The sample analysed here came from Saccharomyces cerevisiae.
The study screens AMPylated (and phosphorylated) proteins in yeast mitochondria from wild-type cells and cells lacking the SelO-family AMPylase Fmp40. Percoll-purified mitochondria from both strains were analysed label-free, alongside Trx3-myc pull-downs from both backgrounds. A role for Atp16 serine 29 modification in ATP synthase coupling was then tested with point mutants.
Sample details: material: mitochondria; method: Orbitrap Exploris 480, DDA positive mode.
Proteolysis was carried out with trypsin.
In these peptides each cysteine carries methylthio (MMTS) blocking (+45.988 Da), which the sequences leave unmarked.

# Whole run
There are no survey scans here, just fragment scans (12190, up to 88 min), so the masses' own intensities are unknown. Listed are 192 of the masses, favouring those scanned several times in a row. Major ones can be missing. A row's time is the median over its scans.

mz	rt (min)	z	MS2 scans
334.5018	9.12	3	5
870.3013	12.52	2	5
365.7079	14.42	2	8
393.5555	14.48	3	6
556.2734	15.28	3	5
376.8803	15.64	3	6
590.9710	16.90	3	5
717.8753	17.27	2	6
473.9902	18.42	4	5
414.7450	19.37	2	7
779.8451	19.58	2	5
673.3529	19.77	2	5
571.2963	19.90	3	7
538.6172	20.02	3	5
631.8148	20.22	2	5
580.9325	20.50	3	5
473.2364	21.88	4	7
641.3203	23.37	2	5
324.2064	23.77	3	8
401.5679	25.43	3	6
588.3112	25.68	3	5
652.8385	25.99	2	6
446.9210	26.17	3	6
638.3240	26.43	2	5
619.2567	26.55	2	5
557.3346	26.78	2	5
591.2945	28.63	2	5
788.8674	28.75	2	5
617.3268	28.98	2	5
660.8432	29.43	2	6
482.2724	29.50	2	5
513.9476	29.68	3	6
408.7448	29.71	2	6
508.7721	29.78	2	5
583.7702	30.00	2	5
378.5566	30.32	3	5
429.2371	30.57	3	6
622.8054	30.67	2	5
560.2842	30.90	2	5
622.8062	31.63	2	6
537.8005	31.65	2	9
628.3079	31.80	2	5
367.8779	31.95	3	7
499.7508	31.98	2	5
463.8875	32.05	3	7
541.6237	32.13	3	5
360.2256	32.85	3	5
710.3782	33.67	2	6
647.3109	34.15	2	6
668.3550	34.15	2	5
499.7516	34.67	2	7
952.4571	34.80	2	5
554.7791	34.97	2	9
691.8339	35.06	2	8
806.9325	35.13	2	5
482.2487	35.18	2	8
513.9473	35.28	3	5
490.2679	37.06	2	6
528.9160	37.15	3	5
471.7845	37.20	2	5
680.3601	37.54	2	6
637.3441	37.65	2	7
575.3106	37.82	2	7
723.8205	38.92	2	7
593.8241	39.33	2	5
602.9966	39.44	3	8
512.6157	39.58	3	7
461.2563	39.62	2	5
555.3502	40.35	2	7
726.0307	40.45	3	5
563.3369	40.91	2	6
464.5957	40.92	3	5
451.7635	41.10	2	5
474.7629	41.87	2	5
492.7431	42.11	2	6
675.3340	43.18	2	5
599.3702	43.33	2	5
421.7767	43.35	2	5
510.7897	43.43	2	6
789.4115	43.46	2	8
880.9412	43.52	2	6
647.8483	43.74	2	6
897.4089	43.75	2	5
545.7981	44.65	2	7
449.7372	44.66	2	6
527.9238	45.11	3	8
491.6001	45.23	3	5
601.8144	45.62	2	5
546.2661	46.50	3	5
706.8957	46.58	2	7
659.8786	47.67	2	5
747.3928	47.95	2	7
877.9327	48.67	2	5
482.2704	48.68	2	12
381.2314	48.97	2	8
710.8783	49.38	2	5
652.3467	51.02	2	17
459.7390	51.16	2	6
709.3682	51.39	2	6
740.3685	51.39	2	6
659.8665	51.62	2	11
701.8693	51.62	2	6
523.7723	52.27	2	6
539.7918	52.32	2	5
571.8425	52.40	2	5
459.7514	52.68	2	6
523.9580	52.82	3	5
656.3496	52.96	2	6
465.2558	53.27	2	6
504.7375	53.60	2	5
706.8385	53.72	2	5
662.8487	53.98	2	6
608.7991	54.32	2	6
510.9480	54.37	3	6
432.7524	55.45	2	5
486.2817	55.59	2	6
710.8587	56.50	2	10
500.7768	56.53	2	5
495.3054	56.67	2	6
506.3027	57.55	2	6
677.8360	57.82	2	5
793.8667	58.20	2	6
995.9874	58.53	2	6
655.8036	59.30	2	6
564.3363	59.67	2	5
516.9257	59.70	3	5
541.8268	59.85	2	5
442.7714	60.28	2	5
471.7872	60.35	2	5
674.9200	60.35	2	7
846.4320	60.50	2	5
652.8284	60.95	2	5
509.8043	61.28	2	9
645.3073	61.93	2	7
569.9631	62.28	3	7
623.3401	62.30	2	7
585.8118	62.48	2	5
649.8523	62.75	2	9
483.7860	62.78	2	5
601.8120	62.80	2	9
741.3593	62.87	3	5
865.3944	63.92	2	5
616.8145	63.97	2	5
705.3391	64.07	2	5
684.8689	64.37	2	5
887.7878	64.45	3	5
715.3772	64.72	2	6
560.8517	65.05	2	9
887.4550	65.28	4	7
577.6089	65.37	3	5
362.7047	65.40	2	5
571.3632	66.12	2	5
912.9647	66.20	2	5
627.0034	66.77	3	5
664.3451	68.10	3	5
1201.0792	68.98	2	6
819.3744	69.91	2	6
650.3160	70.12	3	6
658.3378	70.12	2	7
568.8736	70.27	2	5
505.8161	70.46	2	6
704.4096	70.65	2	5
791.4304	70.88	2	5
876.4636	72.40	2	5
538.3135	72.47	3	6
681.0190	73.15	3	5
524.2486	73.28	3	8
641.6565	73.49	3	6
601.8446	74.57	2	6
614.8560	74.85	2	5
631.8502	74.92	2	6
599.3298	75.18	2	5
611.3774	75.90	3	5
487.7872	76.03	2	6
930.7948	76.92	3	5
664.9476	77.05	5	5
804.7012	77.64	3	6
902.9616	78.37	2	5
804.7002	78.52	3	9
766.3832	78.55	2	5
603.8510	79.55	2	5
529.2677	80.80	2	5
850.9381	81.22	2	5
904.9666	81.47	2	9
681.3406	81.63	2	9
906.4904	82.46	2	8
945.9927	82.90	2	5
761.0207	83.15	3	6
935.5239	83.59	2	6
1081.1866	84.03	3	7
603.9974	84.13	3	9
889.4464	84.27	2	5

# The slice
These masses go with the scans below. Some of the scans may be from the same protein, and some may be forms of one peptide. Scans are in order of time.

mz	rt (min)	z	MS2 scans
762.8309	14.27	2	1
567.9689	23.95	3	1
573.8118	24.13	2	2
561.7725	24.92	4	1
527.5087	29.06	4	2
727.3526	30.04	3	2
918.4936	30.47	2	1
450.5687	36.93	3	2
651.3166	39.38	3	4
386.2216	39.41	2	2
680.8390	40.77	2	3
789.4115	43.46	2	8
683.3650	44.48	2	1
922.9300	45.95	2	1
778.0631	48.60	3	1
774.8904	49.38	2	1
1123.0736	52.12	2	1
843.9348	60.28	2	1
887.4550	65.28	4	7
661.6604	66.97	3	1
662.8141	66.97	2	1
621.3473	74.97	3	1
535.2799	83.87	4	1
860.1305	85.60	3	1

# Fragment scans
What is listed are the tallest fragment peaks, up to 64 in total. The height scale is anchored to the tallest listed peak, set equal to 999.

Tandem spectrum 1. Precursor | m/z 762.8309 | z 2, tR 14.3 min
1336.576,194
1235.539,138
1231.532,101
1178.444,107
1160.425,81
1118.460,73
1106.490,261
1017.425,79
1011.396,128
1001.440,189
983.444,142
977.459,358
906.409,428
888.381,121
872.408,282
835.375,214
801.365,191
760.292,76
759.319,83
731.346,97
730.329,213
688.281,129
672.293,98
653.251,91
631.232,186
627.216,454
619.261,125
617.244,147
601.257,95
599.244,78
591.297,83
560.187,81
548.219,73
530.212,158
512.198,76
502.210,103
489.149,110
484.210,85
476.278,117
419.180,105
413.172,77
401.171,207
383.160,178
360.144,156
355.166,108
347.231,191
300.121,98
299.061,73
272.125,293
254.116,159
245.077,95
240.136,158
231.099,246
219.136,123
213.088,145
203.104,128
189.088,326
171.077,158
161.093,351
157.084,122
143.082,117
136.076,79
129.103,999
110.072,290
Top candidate: TSTEEAADEDEKIS - 0.99
Source protein: Acetolactate synthase small subunit, mitochondrial (ILV6, P25605)
Peak assignments: 219.136 y2, 347.231 y3, 476.278 y4, 591.297 y5, 835.375 y7, 906.409 y8, 977.459 y9, 1106.490 y10, 1235.539 y11, 1336.576 y12, 189.088 b2, 419.180 b4, 548.219 b5, 619.261 b6, 1178.444 b11, 171.077 b2-H2O, 272.125 b3-H2O, 401.171 b4-H2O, 530.212 b5-H2O, 601.257 b6-H2O, 672.293 b7-H2O, 1160.425 b11-H2O, 161.093 a2, 143.082 internal-AA, 203.104 internal-TE-CO, 213.088 internal-TE-H2O, 231.099 internal-TE, 245.077 internal-DE, 360.144 internal-TEE, 489.149 internal-DEDE

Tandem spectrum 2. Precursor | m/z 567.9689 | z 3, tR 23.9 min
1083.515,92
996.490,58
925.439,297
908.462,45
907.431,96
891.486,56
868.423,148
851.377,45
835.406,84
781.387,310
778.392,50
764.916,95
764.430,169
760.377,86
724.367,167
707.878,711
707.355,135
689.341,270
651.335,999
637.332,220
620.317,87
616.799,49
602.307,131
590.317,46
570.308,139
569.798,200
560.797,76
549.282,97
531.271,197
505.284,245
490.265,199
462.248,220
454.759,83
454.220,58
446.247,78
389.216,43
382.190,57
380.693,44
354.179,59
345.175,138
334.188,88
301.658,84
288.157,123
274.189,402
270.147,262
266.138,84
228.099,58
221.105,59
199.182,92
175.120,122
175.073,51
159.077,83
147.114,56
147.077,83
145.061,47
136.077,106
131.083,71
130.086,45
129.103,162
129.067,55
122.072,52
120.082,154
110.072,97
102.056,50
Top candidate: SSIIYETPAPSRQPR - 0.99
Source protein: Acetolactate synthase small subunit, mitochondrial (ILV6, P25605)
Peak assignments: 175.120 y1, 454.759 y8^2+, 505.284 y9^2+, 569.798 y10^2+, 651.335 y11^2+, 707.878 y12^2+, 764.430 y13^2+, 175.073 b2, 288.157 b3, 891.486 y8-NH3, 446.247 y8-NH3^2+, 560.797 y10-H2O^2+, 270.147 b3-H2O, 707.355 b13-NH3^2+, 147.077 a2, 102.056 Imm-E, 136.077 Imm-Y

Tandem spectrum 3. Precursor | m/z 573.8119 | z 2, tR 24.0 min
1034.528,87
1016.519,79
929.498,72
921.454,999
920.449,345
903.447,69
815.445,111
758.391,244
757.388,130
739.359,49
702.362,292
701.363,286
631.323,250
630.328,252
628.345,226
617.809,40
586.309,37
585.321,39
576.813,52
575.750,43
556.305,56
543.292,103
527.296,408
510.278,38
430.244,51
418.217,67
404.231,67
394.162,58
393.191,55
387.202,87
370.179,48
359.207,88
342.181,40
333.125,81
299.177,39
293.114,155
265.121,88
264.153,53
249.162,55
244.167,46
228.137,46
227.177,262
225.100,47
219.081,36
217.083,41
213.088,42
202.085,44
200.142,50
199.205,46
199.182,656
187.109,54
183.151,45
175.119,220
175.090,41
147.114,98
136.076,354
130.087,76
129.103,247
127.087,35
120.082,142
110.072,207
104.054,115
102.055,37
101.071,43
Top candidate: IIYETPAPSR - 0.99
Source protein: Acetolactate synthase small subunit, mitochondrial (ILV6, P25605)
Peak assignments: 175.119 y1, 359.207 y3, 430.244 y4, 527.296 y5, 264.153 y5^2+, 628.345 y6, 757.388 y7, 920.449 y8, 227.177 b2, 342.181 y3-NH3, 1016.519 y9-NH3, 199.182 a2, 394.162 internal-YET, 102.055 Imm-E, 136.076 Imm-Y

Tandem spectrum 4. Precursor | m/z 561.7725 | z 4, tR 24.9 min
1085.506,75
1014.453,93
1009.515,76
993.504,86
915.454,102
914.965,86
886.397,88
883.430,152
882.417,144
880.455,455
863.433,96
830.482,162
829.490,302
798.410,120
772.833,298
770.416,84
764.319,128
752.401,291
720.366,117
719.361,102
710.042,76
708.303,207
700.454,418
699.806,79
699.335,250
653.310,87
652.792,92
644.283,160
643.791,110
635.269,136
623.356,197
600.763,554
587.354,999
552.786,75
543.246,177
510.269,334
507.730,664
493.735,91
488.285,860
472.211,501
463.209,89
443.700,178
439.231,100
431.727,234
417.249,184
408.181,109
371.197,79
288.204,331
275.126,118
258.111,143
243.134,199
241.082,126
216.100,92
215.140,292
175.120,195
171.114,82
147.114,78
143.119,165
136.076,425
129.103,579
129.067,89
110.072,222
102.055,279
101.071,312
Top candidate: HHHTSTNAGAADSQELVAEIR - 0.99
Source protein: Acetolactate synthase small subunit, mitochondrial (ILV6, P25605)
Peak assignments: 175.120 y1, 288.204 y2, 417.249 y3, 488.285 y4, 587.354 y5, 829.490 y7, 275.126 b2, 408.181 b7^2+, 886.397 b8, 443.700 b8^2+, 472.211 b9^2+, 1014.453 b10, 507.730 b10^2+, 1085.506 b11, 543.246 b11^2+, 600.763 b12^2+, 644.283 b13^2+, 708.303 b14^2+, 772.833 b15^2+, 463.209 b9-H2O^2+, 635.269 b13-H2O^2+, 699.806 b14-NH3^2+, 764.319 b15-NH3^2+, 129.067 internal-AG, 143.119 internal-VA-CO, 171.114 internal-VA, 215.140 internal-EL-CO, 216.100 internal-TN, 243.134 internal-EL, 258.111 internal-QE, 371.197 internal-QEL, 101.071 Imm-Q, 102.055 Imm-E, 110.072 Imm-H

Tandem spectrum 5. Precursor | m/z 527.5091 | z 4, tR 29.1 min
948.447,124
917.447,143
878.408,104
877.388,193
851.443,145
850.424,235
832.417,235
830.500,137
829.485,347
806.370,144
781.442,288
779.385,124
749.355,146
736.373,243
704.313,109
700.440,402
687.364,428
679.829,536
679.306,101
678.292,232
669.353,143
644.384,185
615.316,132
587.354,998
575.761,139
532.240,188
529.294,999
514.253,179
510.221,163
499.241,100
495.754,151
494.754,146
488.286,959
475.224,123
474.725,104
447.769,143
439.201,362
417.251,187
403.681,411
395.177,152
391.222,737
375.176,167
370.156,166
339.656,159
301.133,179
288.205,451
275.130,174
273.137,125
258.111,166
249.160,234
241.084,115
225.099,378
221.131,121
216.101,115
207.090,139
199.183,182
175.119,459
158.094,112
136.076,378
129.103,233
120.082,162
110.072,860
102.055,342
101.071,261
Against scan 4, this peptide measures about 137.05 Da lighter. Shared peaks include that scan's b2, y1, y2, y3, y4, y5 and y7. Moved by the same mass, divided by the ion's charge: scan 4's b7^2+ to 339.656 (b6^2+ here), b8^2+ to 375.176 (b7^2+ here), b9^2+ to 403.681 (b8^2+ here), b10 to 877.388 (b9 here), b10^2+ to 439.201 (b9^2+ here).
Top candidate: HHTSTNAGAADSQELVAEIR - 0.99
Source protein: Acetolactate synthase small subunit, mitochondrial (ILV6, P25605)
Peak assignments: 175.119 y1, 288.205 y2, 417.251 y3, 488.286 y4, 587.354 y5, 700.440 y6, 829.485 y7, 275.130 b2, 678.292 b6, 339.656 b6^2+, 375.176 b7^2+, 806.370 b8, 403.681 b8^2+, 877.388 b9, 439.201 b9^2+, 948.447 b10, 474.725 b10^2+, 532.240 b11^2+, 575.761 b12^2+, 704.313 b14^2+, 158.094 y1-NH3, 395.177 b8-NH3^2+, 216.101 internal-TN, 258.111 internal-QE, 101.071 Imm-Q, 102.055 Imm-E, 110.072 Imm-H, 475.224 b10^2+ isotope

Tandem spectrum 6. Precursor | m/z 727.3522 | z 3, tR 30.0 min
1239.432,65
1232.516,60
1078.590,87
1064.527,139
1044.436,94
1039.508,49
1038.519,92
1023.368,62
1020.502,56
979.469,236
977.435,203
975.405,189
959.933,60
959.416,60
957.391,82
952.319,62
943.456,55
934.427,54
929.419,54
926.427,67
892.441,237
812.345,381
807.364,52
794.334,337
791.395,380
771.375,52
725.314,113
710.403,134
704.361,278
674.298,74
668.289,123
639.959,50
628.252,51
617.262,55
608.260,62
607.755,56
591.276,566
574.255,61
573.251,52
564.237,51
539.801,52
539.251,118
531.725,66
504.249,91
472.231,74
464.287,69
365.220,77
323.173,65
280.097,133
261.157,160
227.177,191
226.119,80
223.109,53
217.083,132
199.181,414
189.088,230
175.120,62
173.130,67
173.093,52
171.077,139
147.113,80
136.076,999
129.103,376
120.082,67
Top candidate: IIPPQTDEGSYSTSISNENK - 0.99
Source protein: Reticulon-like protein 2 (RTN2, Q12443)
Peak assignments: 147.113 y1, 261.157 y2, 504.249 y4, 591.276 y5, 704.361 y6, 791.395 y7, 892.441 y8, 979.469 y9, 977.435 y18^2+, 227.177 b2, 1038.519 b10, 129.103 y1-H2O, 574.255 y5-NH3, 807.364 y15-H2O^2+, 1020.502 b10-H2O, 199.181 a2, 171.077 internal-ST-H2O, 189.088 internal-ST, 217.083 internal-TD, 226.119 internal-PQ, 323.173 internal-PPQ, 539.251 internal-PPQTD, 668.289 internal-PPQTDE, 136.076 Imm-Y

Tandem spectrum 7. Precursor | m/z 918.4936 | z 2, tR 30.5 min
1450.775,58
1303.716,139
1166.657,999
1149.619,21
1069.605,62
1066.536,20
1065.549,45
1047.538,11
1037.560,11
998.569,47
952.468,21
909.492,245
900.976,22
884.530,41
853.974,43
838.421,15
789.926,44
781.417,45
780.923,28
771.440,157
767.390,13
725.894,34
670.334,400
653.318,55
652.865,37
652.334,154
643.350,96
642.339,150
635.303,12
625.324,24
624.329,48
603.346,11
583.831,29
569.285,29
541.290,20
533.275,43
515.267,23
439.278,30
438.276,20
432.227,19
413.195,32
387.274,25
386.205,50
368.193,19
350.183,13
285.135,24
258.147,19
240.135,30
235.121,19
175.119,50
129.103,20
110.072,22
Top candidate: EKQFHPANLPASEVLR - 0.99
Source protein: Acetolactate synthase small subunit, mitochondrial (ILV6, P25605)
Peak assignments: 175.119 y1, 387.274 y3, 603.346 y5, 771.440 y7, 884.530 y8, 998.569 y9, 1069.605 y10, 1166.657 y11, 583.831 y11^2+, 1303.716 y12, 1450.775 y13, 725.894 y13^2+, 789.926 y14^2+, 853.974 y15^2+, 258.147 b2, 386.205 b3, 533.275 b4, 670.334 b5, 767.390 b6, 838.421 b7, 952.468 b8, 1065.549 b9, 1149.619 y11-NH3, 643.350 y12-H2O^2+, 780.923 y14-H2O^2+, 781.417 y14-NH3^2+, 240.135 b2-H2O, 368.193 b3-H2O, 515.267 b4-H2O, 1047.538 b9-H2O, 652.334 b12-NH3^2+, 642.339 a5, 1037.560 a9, 909.492 precursor-H2O^2+, 235.121 internal-HP, 285.135 internal-FH, 413.195 internal-QFH, 541.290 internal-KQFH, 110.072 Imm-H

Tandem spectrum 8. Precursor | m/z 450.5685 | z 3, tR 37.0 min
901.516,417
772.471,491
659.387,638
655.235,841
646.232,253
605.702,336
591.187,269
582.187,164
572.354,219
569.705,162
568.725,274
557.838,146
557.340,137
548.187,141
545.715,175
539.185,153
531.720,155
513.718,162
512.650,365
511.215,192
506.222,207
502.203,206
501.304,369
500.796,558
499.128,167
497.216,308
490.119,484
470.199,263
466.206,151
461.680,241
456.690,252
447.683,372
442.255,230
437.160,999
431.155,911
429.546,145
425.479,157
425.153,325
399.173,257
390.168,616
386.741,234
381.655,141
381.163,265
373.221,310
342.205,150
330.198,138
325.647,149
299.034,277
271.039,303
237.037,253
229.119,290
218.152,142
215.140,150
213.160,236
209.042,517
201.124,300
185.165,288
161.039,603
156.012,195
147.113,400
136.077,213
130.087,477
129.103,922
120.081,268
Top candidate: SCIVELSAKPTR - 0.99
Source protein: Acetolactate synthase small subunit, mitochondrial (ILV6, P25605)
Peak assignments: 373.221 y3, 572.354 y5, 659.387 y6, 330.198 y6^2+, 772.471 y7, 386.741 y7^2+, 901.516 y8, 500.796 y9^2+, 557.340 y10^2+, 237.037 b2, 442.255 y8-H2O^2+, 209.042 a2, 342.205 internal-IVE, 557.838 y10^2+ isotope

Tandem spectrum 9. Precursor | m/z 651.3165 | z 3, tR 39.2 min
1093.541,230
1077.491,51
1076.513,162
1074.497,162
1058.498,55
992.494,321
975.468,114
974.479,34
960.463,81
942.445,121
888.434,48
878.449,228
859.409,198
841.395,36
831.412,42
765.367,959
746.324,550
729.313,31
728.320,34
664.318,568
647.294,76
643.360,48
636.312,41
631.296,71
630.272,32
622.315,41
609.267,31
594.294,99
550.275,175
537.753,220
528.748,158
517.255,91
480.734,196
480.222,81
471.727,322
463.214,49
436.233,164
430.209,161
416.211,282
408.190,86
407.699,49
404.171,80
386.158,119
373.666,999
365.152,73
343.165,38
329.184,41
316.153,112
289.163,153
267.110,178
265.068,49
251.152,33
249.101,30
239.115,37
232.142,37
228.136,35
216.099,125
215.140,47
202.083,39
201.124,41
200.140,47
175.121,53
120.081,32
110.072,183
Top candidate: HEHLNDITNLTNNFGGR - 0.99
Source protein: Acetolactate synthase small subunit, mitochondrial (ILV6, P25605)
Peak assignments: 175.121 y1, 232.142 y2, 289.163 y3, 436.233 y4, 550.275 y5, 664.318 y6, 765.367 y7, 878.449 y8, 992.494 y9, 1093.541 y10, 267.110 b2, 404.171 b3, 517.255 b4, 631.296 b5, 316.153 b5^2+, 746.324 b6, 373.666 b6^2+, 859.409 b7, 430.209 b7^2+, 960.463 b8, 480.734 b8^2+, 1074.497 b9, 537.753 b9^2+, 594.294 b10^2+, 647.294 y6-NH3, 974.479 y9-H2O, 975.468 y9-NH3, 1076.513 y10-NH3, 249.101 b2-H2O, 386.158 b3-H2O, 728.320 b6-H2O, 365.152 b6-NH3^2+, 841.395 b7-H2O, 942.445 b8-H2O, 471.727 b8-H2O^2+, 528.748 b9-H2O^2+, 636.312 b11-NH3^2+, 239.115 a2, 831.412 a7, 200.140 internal-LN-CO, 215.140 internal-IT, 216.099 internal-TN, 228.136 internal-LN, 251.152 internal-HL, 329.184 internal-ITN, 343.165 internal-LND, 480.222 internal-HLND, 110.072 Imm-H, 120.081 Imm-F

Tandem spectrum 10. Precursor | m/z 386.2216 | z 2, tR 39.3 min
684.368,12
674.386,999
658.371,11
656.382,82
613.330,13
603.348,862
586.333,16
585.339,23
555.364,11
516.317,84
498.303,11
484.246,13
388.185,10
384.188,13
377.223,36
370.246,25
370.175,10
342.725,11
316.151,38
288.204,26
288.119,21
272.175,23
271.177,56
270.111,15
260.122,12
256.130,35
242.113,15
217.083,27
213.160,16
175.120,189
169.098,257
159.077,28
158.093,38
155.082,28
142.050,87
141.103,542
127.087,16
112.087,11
Top candidate: PASEVLR - 0.98
Source protein: Acetolactate synthase small subunit, mitochondrial (ILV6, P25605)
Peak assignments: 175.120 y1, 288.204 y2, 516.317 y4, 603.348 y5, 674.386 y6, 169.098 b2, 256.130 b3, 484.246 b5, 158.093 y1-NH3, 271.177 y2-NH3, 370.246 y3-NH3, 498.303 y4-H2O, 585.339 y5-H2O, 656.382 y6-H2O, 141.103 a2, 159.077 internal-AS, 213.160 internal-VL, 217.083 internal-SE, 270.111 internal-ASE-H2O, 288.119 internal-ASE, 316.151 internal-SEV, 112.087 Imm-R-NH3

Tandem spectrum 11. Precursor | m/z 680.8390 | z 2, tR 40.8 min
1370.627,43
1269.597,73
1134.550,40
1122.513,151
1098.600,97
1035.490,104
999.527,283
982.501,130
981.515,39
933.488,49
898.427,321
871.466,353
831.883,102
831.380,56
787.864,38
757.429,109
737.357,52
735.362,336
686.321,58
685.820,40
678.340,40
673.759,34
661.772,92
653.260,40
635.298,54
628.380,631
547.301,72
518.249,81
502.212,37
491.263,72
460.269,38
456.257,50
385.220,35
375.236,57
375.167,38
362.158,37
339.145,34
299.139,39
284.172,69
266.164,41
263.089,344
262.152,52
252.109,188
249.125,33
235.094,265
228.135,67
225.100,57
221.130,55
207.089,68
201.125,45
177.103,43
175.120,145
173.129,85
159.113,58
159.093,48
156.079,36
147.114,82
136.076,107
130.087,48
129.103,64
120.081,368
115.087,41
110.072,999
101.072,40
Top candidate: CLVQNEPGVLSR - 0.99
Source protein: Acetolactate synthase small subunit, mitochondrial (ILV6, P25605)
Peak assignments: 175.120 y1, 262.152 y2, 375.236 y3, 628.380 y6, 757.429 y7, 871.466 y8, 999.527 y9, 1098.600 y10, 263.089 b2, 362.158 b3, 981.515 y9-H2O, 982.501 y9-NH3, 491.263 y9-H2O^2+, 235.094 a2, 101.072 Imm-Q

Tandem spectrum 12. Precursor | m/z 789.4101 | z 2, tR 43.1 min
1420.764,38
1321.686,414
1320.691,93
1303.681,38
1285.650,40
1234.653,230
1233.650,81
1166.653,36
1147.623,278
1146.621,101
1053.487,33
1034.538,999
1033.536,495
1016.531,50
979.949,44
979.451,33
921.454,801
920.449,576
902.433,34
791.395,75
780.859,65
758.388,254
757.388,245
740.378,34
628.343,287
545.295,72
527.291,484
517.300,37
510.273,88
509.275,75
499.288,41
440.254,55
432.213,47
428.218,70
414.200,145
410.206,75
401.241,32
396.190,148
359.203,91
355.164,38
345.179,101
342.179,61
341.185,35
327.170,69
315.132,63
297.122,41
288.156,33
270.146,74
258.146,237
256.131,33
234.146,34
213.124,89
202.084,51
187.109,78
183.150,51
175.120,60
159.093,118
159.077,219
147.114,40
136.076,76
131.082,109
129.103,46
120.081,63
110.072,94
Relative to scan 3, this peptide measures about 431.20 Da heavier. The peaks in common include that scan's y1, y3, y5, y6, y7 and y8.
Top candidate: SAVSSIIYETPAPSR - 0.99
Source protein: Acetolactate synthase small subunit, mitochondrial (ILV6, P25605)
Peak assignments: 175.120 y1, 359.203 y3, 527.291 y5, 628.343 y6, 757.388 y7, 920.449 y8, 1033.536 y9, 1146.621 y10, 1233.650 y11, 1320.691 y12, 159.077 b2, 258.146 b3, 345.179 b4, 432.213 b5, 545.295 b6, 342.179 y3-NH3, 510.273 y5-NH3, 902.433 y8-H2O, 327.170 b4-H2O, 414.200 b5-H2O, 131.082 a2, 517.300 a6, 187.109 internal-VS, 256.131 internal-APS, 270.146 internal-TPA, 288.156 internal-SSI, 401.241 internal-SSII, 136.076 Imm-Y

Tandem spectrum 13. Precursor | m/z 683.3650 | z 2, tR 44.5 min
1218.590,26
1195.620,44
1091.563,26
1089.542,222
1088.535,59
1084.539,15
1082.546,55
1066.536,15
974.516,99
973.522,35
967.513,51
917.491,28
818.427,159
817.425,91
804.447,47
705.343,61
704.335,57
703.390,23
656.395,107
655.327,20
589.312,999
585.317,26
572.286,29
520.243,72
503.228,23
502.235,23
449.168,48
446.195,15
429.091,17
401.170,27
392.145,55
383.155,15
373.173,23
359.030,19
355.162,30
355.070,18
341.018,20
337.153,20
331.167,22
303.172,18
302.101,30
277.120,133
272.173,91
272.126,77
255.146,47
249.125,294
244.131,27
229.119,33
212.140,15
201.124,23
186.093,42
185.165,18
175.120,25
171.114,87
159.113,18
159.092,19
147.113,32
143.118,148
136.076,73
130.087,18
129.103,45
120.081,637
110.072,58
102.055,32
Top candidate: AVLDYTNSEIIK - 0.99
Source protein: Acetolactate synthase small subunit, mitochondrial (ILV6, P25605)
Peak assignments: 147.113 y1, 703.390 y6, 804.447 y7, 967.513 y8, 1082.546 y9, 1195.620 y10, 171.114 b2, 129.103 y1-H2O, 130.087 y1-NH3, 589.312 y10-H2O^2+, 1088.535 b10-H2O, 143.118 a2, 102.055 Imm-E, 136.076 Imm-Y

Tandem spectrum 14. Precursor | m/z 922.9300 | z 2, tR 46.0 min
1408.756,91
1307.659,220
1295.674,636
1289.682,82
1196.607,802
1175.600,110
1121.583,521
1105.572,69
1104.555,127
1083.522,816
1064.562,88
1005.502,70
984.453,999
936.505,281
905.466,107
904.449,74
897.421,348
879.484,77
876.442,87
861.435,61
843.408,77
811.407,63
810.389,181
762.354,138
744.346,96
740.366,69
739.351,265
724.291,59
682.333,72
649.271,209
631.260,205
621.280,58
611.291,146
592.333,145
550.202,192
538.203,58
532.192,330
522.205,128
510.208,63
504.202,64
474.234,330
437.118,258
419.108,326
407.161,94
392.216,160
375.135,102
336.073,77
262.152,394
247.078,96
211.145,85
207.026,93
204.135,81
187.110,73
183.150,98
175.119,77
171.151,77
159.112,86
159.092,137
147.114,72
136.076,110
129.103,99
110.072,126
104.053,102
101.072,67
Top candidate: GCETIVLVSSAGAHPDSR - 0.90
Source protein: Protein FMP52, mitochondrial (FMP52, P40008)
Peak assignments: 175.119 y1, 262.152 y2, 474.234 y4, 611.291 y5, 682.333 y6, 739.351 y7, 810.389 y8, 897.421 y9, 984.453 y10, 1083.522 y11, 1196.607 y12, 1295.674 y13, 1408.756 y14, 207.026 b2, 336.073 b3, 437.118 b4, 550.202 b5, 649.271 b6, 762.354 b7, 419.108 b4-H2O, 532.192 b5-H2O, 631.260 b6-H2O, 744.346 b7-H2O, 843.408 b8-H2O, 522.205 a5, 621.280 a6, 159.112 internal-VS-CO, 187.110 internal-VS, 110.072 Imm-H

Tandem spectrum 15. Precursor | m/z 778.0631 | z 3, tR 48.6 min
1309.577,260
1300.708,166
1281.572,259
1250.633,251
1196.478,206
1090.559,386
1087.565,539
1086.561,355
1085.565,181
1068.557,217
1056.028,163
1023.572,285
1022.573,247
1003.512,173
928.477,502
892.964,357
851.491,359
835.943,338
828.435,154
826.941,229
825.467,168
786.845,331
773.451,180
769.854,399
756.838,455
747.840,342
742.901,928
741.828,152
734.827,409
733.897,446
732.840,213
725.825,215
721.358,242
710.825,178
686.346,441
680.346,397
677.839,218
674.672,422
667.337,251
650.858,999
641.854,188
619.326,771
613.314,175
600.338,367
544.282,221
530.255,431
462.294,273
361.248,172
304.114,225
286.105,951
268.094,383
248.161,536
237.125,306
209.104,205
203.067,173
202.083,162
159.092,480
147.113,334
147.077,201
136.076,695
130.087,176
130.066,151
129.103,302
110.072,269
Top candidate: HATRPPLPTLDTPSWNANSAVS - 0.90
Source protein: Acetolactate synthase small subunit, mitochondrial (ILV6, P25605)
Peak assignments: 209.104 b2, 773.451 b7, 600.338 b11^2+, 1300.708 b12, 650.858 b12^2+, 742.901 b14^2+, 835.943 b15^2+, 892.964 b16^2+, 928.477 b17^2+, 530.255 y6-H2O, 1003.512 y19-NH3^2+, 641.854 b12-H2O^2+, 733.897 b14-H2O^2+, 826.941 b15-H2O^2+, 1056.028 b20-NH3^2+, 110.072 Imm-H, 159.092 Imm-W

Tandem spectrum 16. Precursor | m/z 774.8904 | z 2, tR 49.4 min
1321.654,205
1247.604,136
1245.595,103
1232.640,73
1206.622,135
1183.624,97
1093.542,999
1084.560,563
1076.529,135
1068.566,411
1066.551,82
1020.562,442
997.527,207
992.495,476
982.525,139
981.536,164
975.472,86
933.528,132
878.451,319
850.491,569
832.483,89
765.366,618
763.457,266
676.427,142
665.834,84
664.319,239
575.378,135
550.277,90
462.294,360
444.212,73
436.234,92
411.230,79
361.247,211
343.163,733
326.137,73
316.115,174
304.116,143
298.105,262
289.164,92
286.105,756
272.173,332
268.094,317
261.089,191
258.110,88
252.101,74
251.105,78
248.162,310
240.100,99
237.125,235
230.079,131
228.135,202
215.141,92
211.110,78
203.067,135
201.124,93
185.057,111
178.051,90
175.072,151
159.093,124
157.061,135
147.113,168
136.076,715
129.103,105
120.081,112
Against scan 9, the neutral mass is about 403.16 Da lighter. The peaks in common include that scan's y3, y4, y5, y6, y7, y8, y9 and y10. Shifted by that mass: that scan's b5 to 228.135 (b2 here), b6 to 343.163 (b3 here).
Top candidate: LNDITNLTNNFGGR - 0.99
Source protein: Acetolactate synthase small subunit, mitochondrial (ILV6, P25605)
Peak assignments: 289.164 y3, 436.234 y4, 550.277 y5, 664.319 y6, 765.366 y7, 878.451 y8, 992.495 y9, 1093.542 y10, 1206.622 y11, 1321.654 y12, 228.135 b2, 343.163 b3, 975.472 y9-NH3, 211.110 b2-NH3, 326.137 b3-NH3, 444.212 internal-NDIT, 120.081 Imm-F

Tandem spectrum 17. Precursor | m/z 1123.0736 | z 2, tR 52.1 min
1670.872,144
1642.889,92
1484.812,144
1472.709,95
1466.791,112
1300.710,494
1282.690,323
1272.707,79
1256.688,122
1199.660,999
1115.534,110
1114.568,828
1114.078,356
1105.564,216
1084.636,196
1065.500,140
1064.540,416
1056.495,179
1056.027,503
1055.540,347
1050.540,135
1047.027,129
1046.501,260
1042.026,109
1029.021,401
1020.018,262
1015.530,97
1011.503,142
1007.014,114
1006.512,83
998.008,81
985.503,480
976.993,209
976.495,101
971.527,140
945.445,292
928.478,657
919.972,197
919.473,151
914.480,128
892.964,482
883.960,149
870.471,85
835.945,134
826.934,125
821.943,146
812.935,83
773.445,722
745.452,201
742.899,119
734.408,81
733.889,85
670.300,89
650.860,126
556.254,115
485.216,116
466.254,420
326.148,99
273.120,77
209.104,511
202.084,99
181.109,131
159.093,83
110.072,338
Against scan 15, the neutral mass is about 87.03 Da lighter. Shared peaks include that scan's b2, b7, b12, b12^2+, b14^2+, b15^2+, b16^2+ and b17^2+.
Top candidate: HATRPPLPTLDTPSWNANSAV - 0.99
Source protein: Acetolactate synthase small subunit, mitochondrial (ILV6, P25605)
Peak assignments: 945.445 y9, 1046.501 y10, 1472.709 y14, 209.104 b2, 466.254 b4, 773.445 b7, 1084.636 b10, 1199.660 b11, 1300.710 b12, 650.860 b12^2+, 742.899 b14^2+, 1670.872 b15, 835.945 b15^2+, 892.964 b16^2+, 928.478 b17^2+, 985.503 b18^2+, 1029.021 b19^2+, 1064.540 b20^2+, 1282.690 b12-H2O, 1466.791 b14-H2O, 733.889 b14-H2O^2+, 826.934 b15-H2O^2+, 883.960 b16-H2O^2+, 919.473 b17-H2O^2+, 919.972 b17-NH3^2+, 976.495 b18-H2O^2+, 976.993 b18-NH3^2+, 1020.018 b19-H2O^2+, 1055.540 b20-H2O^2+, 1056.027 b20-NH3^2+, 181.109 a2, 745.452 a7, 1272.707 a12, 1642.889 a15, 1114.078 precursor-H2O^2+, 1114.568 precursor-NH3^2+, 202.084 internal-NS, 273.120 internal-ANS, 485.216 internal-PSWN, 556.254 internal-PSWNA, 670.300 internal-PSWNAN, 110.072 Imm-H, 159.093 Imm-W

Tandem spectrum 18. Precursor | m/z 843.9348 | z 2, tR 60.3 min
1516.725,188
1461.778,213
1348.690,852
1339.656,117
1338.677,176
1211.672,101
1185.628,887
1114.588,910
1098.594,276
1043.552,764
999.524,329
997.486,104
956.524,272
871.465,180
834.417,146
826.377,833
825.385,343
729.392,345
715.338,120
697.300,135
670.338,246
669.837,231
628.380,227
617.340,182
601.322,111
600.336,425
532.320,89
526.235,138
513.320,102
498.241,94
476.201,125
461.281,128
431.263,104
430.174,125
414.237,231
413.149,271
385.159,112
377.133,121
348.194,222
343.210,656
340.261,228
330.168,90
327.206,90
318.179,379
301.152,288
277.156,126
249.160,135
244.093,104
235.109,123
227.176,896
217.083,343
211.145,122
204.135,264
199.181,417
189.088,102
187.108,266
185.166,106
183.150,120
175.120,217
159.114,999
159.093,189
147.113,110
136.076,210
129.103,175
Compared with scan 11, this peptide measures about 326.19 Da heavier. Recurring here: that scan's y1, y6, y8, y9 and y10.
Top candidate: VLNCLVQNEPGVLSR - 0.90
Source protein: Acetolactate synthase small subunit, mitochondrial (ILV6, P25605)
Peak assignments: 175.120 y1, 628.380 y6, 871.465 y8, 999.524 y9, 1098.594 y10, 1211.672 y11, 327.206 b3, 476.201 b4, 513.320 y5-H2O, 670.338 b6-H2O, 185.166 a2

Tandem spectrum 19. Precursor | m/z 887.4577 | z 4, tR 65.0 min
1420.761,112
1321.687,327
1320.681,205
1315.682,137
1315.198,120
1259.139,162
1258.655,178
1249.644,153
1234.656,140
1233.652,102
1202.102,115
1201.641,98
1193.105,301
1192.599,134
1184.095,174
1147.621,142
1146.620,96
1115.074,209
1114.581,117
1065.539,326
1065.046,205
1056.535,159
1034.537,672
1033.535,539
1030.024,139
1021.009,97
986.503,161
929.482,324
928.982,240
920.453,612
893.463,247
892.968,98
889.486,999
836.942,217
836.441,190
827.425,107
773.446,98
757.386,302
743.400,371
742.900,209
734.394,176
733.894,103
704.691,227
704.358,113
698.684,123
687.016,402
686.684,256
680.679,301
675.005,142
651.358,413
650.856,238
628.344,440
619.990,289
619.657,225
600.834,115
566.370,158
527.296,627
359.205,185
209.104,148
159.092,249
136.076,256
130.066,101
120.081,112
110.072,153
Relative to scan 15, this peptide measures about 1214.63 Da heavier. The peaks in common include that scan's b2, b7, b12^2+, b14^2+ and b16^2+.
Top candidate: HATRPPLPTLDTPSWNANSAVSSIIYETPAPSR - 0.90
Source protein: Acetolactate synthase small subunit, mitochondrial (ILV6, P25605)
Peak assignments: 359.205 y3, 527.296 y5, 628.344 y6, 757.386 y7, 920.453 y8, 1033.535 y9, 1146.620 y10, 1233.652 y11, 1320.681 y12, 209.104 b2, 773.446 b7, 650.856 b12^2+, 742.900 b14^2+, 892.968 b16^2+, 733.894 b14-H2O^2+, 827.425 b15-NH3^2+, 1192.599 b23-NH3^2+, 110.072 Imm-H, 136.076 Imm-Y, 159.092 Imm-W, 734.394 b14-H2O^2+ isotope, 743.400 b14^2+ isotope, 1034.537 y9 isotope, 1193.105 b23-NH3^2+ isotope, 1234.656 y11 isotope, 1321.687 y12 isotope

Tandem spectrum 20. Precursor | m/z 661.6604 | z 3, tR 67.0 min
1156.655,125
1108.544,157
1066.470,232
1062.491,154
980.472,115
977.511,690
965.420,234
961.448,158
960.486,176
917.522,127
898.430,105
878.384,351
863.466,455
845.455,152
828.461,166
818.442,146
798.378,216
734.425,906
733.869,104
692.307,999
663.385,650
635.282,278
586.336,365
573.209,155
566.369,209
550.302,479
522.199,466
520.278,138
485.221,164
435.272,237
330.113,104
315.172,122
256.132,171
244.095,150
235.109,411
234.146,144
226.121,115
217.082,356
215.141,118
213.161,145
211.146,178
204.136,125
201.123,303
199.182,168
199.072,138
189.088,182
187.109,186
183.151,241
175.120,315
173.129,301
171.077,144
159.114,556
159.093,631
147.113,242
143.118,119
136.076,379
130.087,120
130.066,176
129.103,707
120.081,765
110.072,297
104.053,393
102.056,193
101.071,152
Top candidate: ESQVSKESMNEALDIFR - 0.90
Source protein: Arginine--tRNA ligase, mitochondrial (MSR1, P38714)
Peak assignments: 175.120 y1, 435.272 y3, 550.302 y4, 663.385 y5, 734.425 y6, 863.466 y7, 977.511 y8, 1108.544 y9, 217.082 b2, 845.455 y7-H2O, 960.486 y8-NH3, 199.072 b2-H2O, 102.056 a1, 189.088 a2, 101.071 Imm-Q, 104.053 Imm-M, 120.081 Imm-F

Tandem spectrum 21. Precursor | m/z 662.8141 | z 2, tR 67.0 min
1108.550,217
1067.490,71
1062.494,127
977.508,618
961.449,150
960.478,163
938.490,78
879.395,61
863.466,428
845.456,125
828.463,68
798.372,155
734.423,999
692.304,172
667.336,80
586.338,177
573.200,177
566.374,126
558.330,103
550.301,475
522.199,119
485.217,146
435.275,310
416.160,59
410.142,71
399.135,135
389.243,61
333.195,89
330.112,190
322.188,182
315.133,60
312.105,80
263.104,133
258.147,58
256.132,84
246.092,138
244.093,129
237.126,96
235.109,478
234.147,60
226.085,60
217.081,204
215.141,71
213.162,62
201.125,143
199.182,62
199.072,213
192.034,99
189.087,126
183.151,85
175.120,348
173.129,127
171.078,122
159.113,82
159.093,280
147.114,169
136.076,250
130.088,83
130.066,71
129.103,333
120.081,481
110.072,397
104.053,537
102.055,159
Compared with scan 20, the neutral mass is about 658.35 Da lighter. Recurring here: scan 20's b2, y1, y3, y4, y6, y7, y8 and y9.
Top candidate: ESMNEALDIFR - 0.99
Source protein: Arginine--tRNA ligase, mitochondrial (MSR1, P38714)
Peak assignments: 175.120 y1, 322.188 y2, 435.275 y3, 550.301 y4, 734.423 y6, 863.466 y7, 977.508 y8, 1108.550 y9, 217.081 b2, 845.456 y7-H2O, 960.478 y8-NH3, 199.072 b2-H2O, 330.112 b3-H2O, 573.200 b5-H2O, 102.055 a1, 189.087 a2, 226.085 internal-NE-H2O, 244.093 internal-NE, 246.092 internal-MN, 315.133 internal-NEA, 104.053 Imm-M, 120.081 Imm-F

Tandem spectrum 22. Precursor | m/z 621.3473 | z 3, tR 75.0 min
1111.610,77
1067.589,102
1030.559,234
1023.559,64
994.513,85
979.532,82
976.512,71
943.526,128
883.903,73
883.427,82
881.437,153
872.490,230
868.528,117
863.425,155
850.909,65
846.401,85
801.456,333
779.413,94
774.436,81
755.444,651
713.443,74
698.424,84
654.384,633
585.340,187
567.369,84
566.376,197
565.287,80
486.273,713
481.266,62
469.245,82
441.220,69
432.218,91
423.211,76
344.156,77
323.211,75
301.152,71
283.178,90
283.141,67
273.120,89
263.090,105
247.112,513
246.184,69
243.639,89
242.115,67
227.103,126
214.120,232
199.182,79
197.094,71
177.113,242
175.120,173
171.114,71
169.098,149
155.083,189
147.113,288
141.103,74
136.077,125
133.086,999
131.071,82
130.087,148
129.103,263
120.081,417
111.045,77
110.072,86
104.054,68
Top candidate: QVLHNAMSLLGLVPVDR - 0.90
Source protein: Arginine--tRNA ligase, mitochondrial (MSR1, P38714)
Peak assignments: 175.120 y1, 486.273 y4, 243.639 y4^2+, 585.340 y5, 698.424 y6, 755.444 y7, 868.528 y8, 881.437 b8, 441.220 b8^2+, 994.513 b9, 273.120 y2-NH3, 469.245 y4-NH3, 323.211 b3-H2O, 863.425 b8-H2O, 432.218 b8-H2O^2+, 976.512 b9-H2O, 104.054 Imm-M, 110.072 Imm-H

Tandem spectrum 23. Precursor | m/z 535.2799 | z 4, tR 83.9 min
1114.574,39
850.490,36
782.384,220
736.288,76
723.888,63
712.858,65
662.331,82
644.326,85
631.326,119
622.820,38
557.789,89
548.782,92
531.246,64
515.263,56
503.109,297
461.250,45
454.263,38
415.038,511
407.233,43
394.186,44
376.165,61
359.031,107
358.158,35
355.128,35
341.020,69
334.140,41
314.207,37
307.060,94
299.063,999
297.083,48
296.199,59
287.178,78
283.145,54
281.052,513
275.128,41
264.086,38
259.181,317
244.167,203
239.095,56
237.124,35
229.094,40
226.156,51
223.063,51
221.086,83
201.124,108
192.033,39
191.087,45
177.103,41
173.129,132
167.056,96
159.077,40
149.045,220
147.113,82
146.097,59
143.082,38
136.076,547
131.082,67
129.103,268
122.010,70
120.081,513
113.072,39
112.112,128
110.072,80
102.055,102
Top candidate: ISLLGTEYFEDLLLHHHT - 0.90
Source protein: Acetolactate synthase small subunit, mitochondrial (ILV6, P25605)
Peak assignments: 394.186 y3, 531.246 y4, 644.326 y5, 1114.574 y9, 557.789 y9^2+, 631.326 y10^2+, 712.858 y11^2+, 201.124 b2, 314.207 b3, 102.055 y1-H2O, 548.782 y9-H2O^2+, 296.199 b3-H2O, 173.129 a2, 110.072 Imm-H, 120.081 Imm-F, 136.076 Imm-Y

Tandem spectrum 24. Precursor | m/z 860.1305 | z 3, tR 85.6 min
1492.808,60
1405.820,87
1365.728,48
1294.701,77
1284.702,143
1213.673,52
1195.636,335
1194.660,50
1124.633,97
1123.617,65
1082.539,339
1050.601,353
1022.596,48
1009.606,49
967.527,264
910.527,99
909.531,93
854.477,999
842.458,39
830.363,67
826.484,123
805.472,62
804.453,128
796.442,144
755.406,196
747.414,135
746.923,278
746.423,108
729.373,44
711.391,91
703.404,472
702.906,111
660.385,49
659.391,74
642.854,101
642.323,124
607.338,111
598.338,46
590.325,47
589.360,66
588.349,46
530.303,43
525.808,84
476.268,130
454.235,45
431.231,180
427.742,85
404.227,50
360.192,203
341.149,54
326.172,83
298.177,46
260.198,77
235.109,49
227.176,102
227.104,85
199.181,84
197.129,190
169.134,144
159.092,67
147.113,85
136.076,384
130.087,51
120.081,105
Relative to scan 13, the neutral mass is about 1212.65 Da heavier. Shared peaks include scan 13's y1, y6, y7, y8, y9 and y10.
Top candidate: RQIEDLVPVYAVLDYTNSEIIK - 0.99
Source protein: Acetolactate synthase small subunit, mitochondrial (ILV6, P25605)
Peak assignments: 147.113 y1, 260.198 y2, 589.360 y5, 703.404 y6, 804.453 y7, 967.527 y8, 1082.539 y9, 1195.636 y10, 1294.701 y11, 1365.728 y12, 642.323 b5, 755.406 b6, 854.477 b7, 427.742 b7^2+, 476.268 b8^2+, 1050.601 b9, 525.808 b9^2+, 1213.673 b10, 607.338 b10^2+, 1284.702 b11, 642.854 b11^2+, 130.087 y1-NH3, 598.338 b10-H2O^2+, 826.484 a7, 169.134 internal-VP-CO, 197.129 internal-VP, 199.181 internal-II-CO, 227.176 internal-II, 235.109 internal-YA, 360.192 internal-PVY, 431.231 internal-PVYA, 530.303 internal-PVYAV, 136.076 Imm-Y

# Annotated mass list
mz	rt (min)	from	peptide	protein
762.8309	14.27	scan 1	TSTEEAADEDEKIS	ILV6
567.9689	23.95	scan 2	SSIIYETPAPSRQPR	ILV6
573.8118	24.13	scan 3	IIYETPAPSR	ILV6
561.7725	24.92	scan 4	HHHTSTNAGAADSQELVAEIR	ILV6
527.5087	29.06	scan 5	HHTSTNAGAADSQELVAEIR	ILV6
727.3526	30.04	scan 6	IIPPQTDEGSYSTSISNENK	RTN2
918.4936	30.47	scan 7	EKQFHPANLPASEVLR	ILV6
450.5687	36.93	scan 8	SCIVELSAKPTR	ILV6
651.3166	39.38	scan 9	HEHLNDITNLTNNFGGR	ILV6
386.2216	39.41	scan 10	PASEVLR	ILV6
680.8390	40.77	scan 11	CLVQNEPGVLSR	ILV6
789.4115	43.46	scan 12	SAVSSIIYETPAPSR	ILV6
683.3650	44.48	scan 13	AVLDYTNSEIIK	ILV6
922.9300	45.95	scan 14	GCETIVLVSSAGAHPDSR	FMP52
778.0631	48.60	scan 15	HATRPPLPTLDTPSWNANSAVS	ILV6
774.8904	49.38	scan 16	LNDITNLTNNFGGR	ILV6
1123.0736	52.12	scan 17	HATRPPLPTLDTPSWNANSAV	ILV6
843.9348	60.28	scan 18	VLNCLVQNEPGVLSR	ILV6
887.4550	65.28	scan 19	HATRPPLPTLDTPSWNANSAVSSIIYETPAPSR	ILV6
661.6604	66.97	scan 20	ESQVSKESMNEALDIFR	MSR1
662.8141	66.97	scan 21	ESMNEALDIFR	MSR1
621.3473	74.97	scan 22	QVLHNAMSLLGLVPVDR	MSR1
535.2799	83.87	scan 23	ISLLGTEYFEDLLLHHHT	ILV6
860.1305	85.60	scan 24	RQIEDLVPVYAVLDYTNSEIIK	ILV6

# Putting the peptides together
- Scans 1, 2, 3, 4, 5, 7, 8, 9, 10, 11, 12, 13, 15, 16, 17, 18, 19, 23 and 24: 19 peptides of Acetolactate synthase small subunit, mitochondrial (ILV6, P25605). These scans cover residues 40-75, 79-93, 137-158, 166-216, 219-235, 243-254 and 285-298 of its 309 residues.
- Scans 20, 21 and 22: 3 peptides of Arginine--tRNA ligase, mitochondrial (MSR1, P38714). These scans cover residues 330-346 and 626-642 of its 643 residues.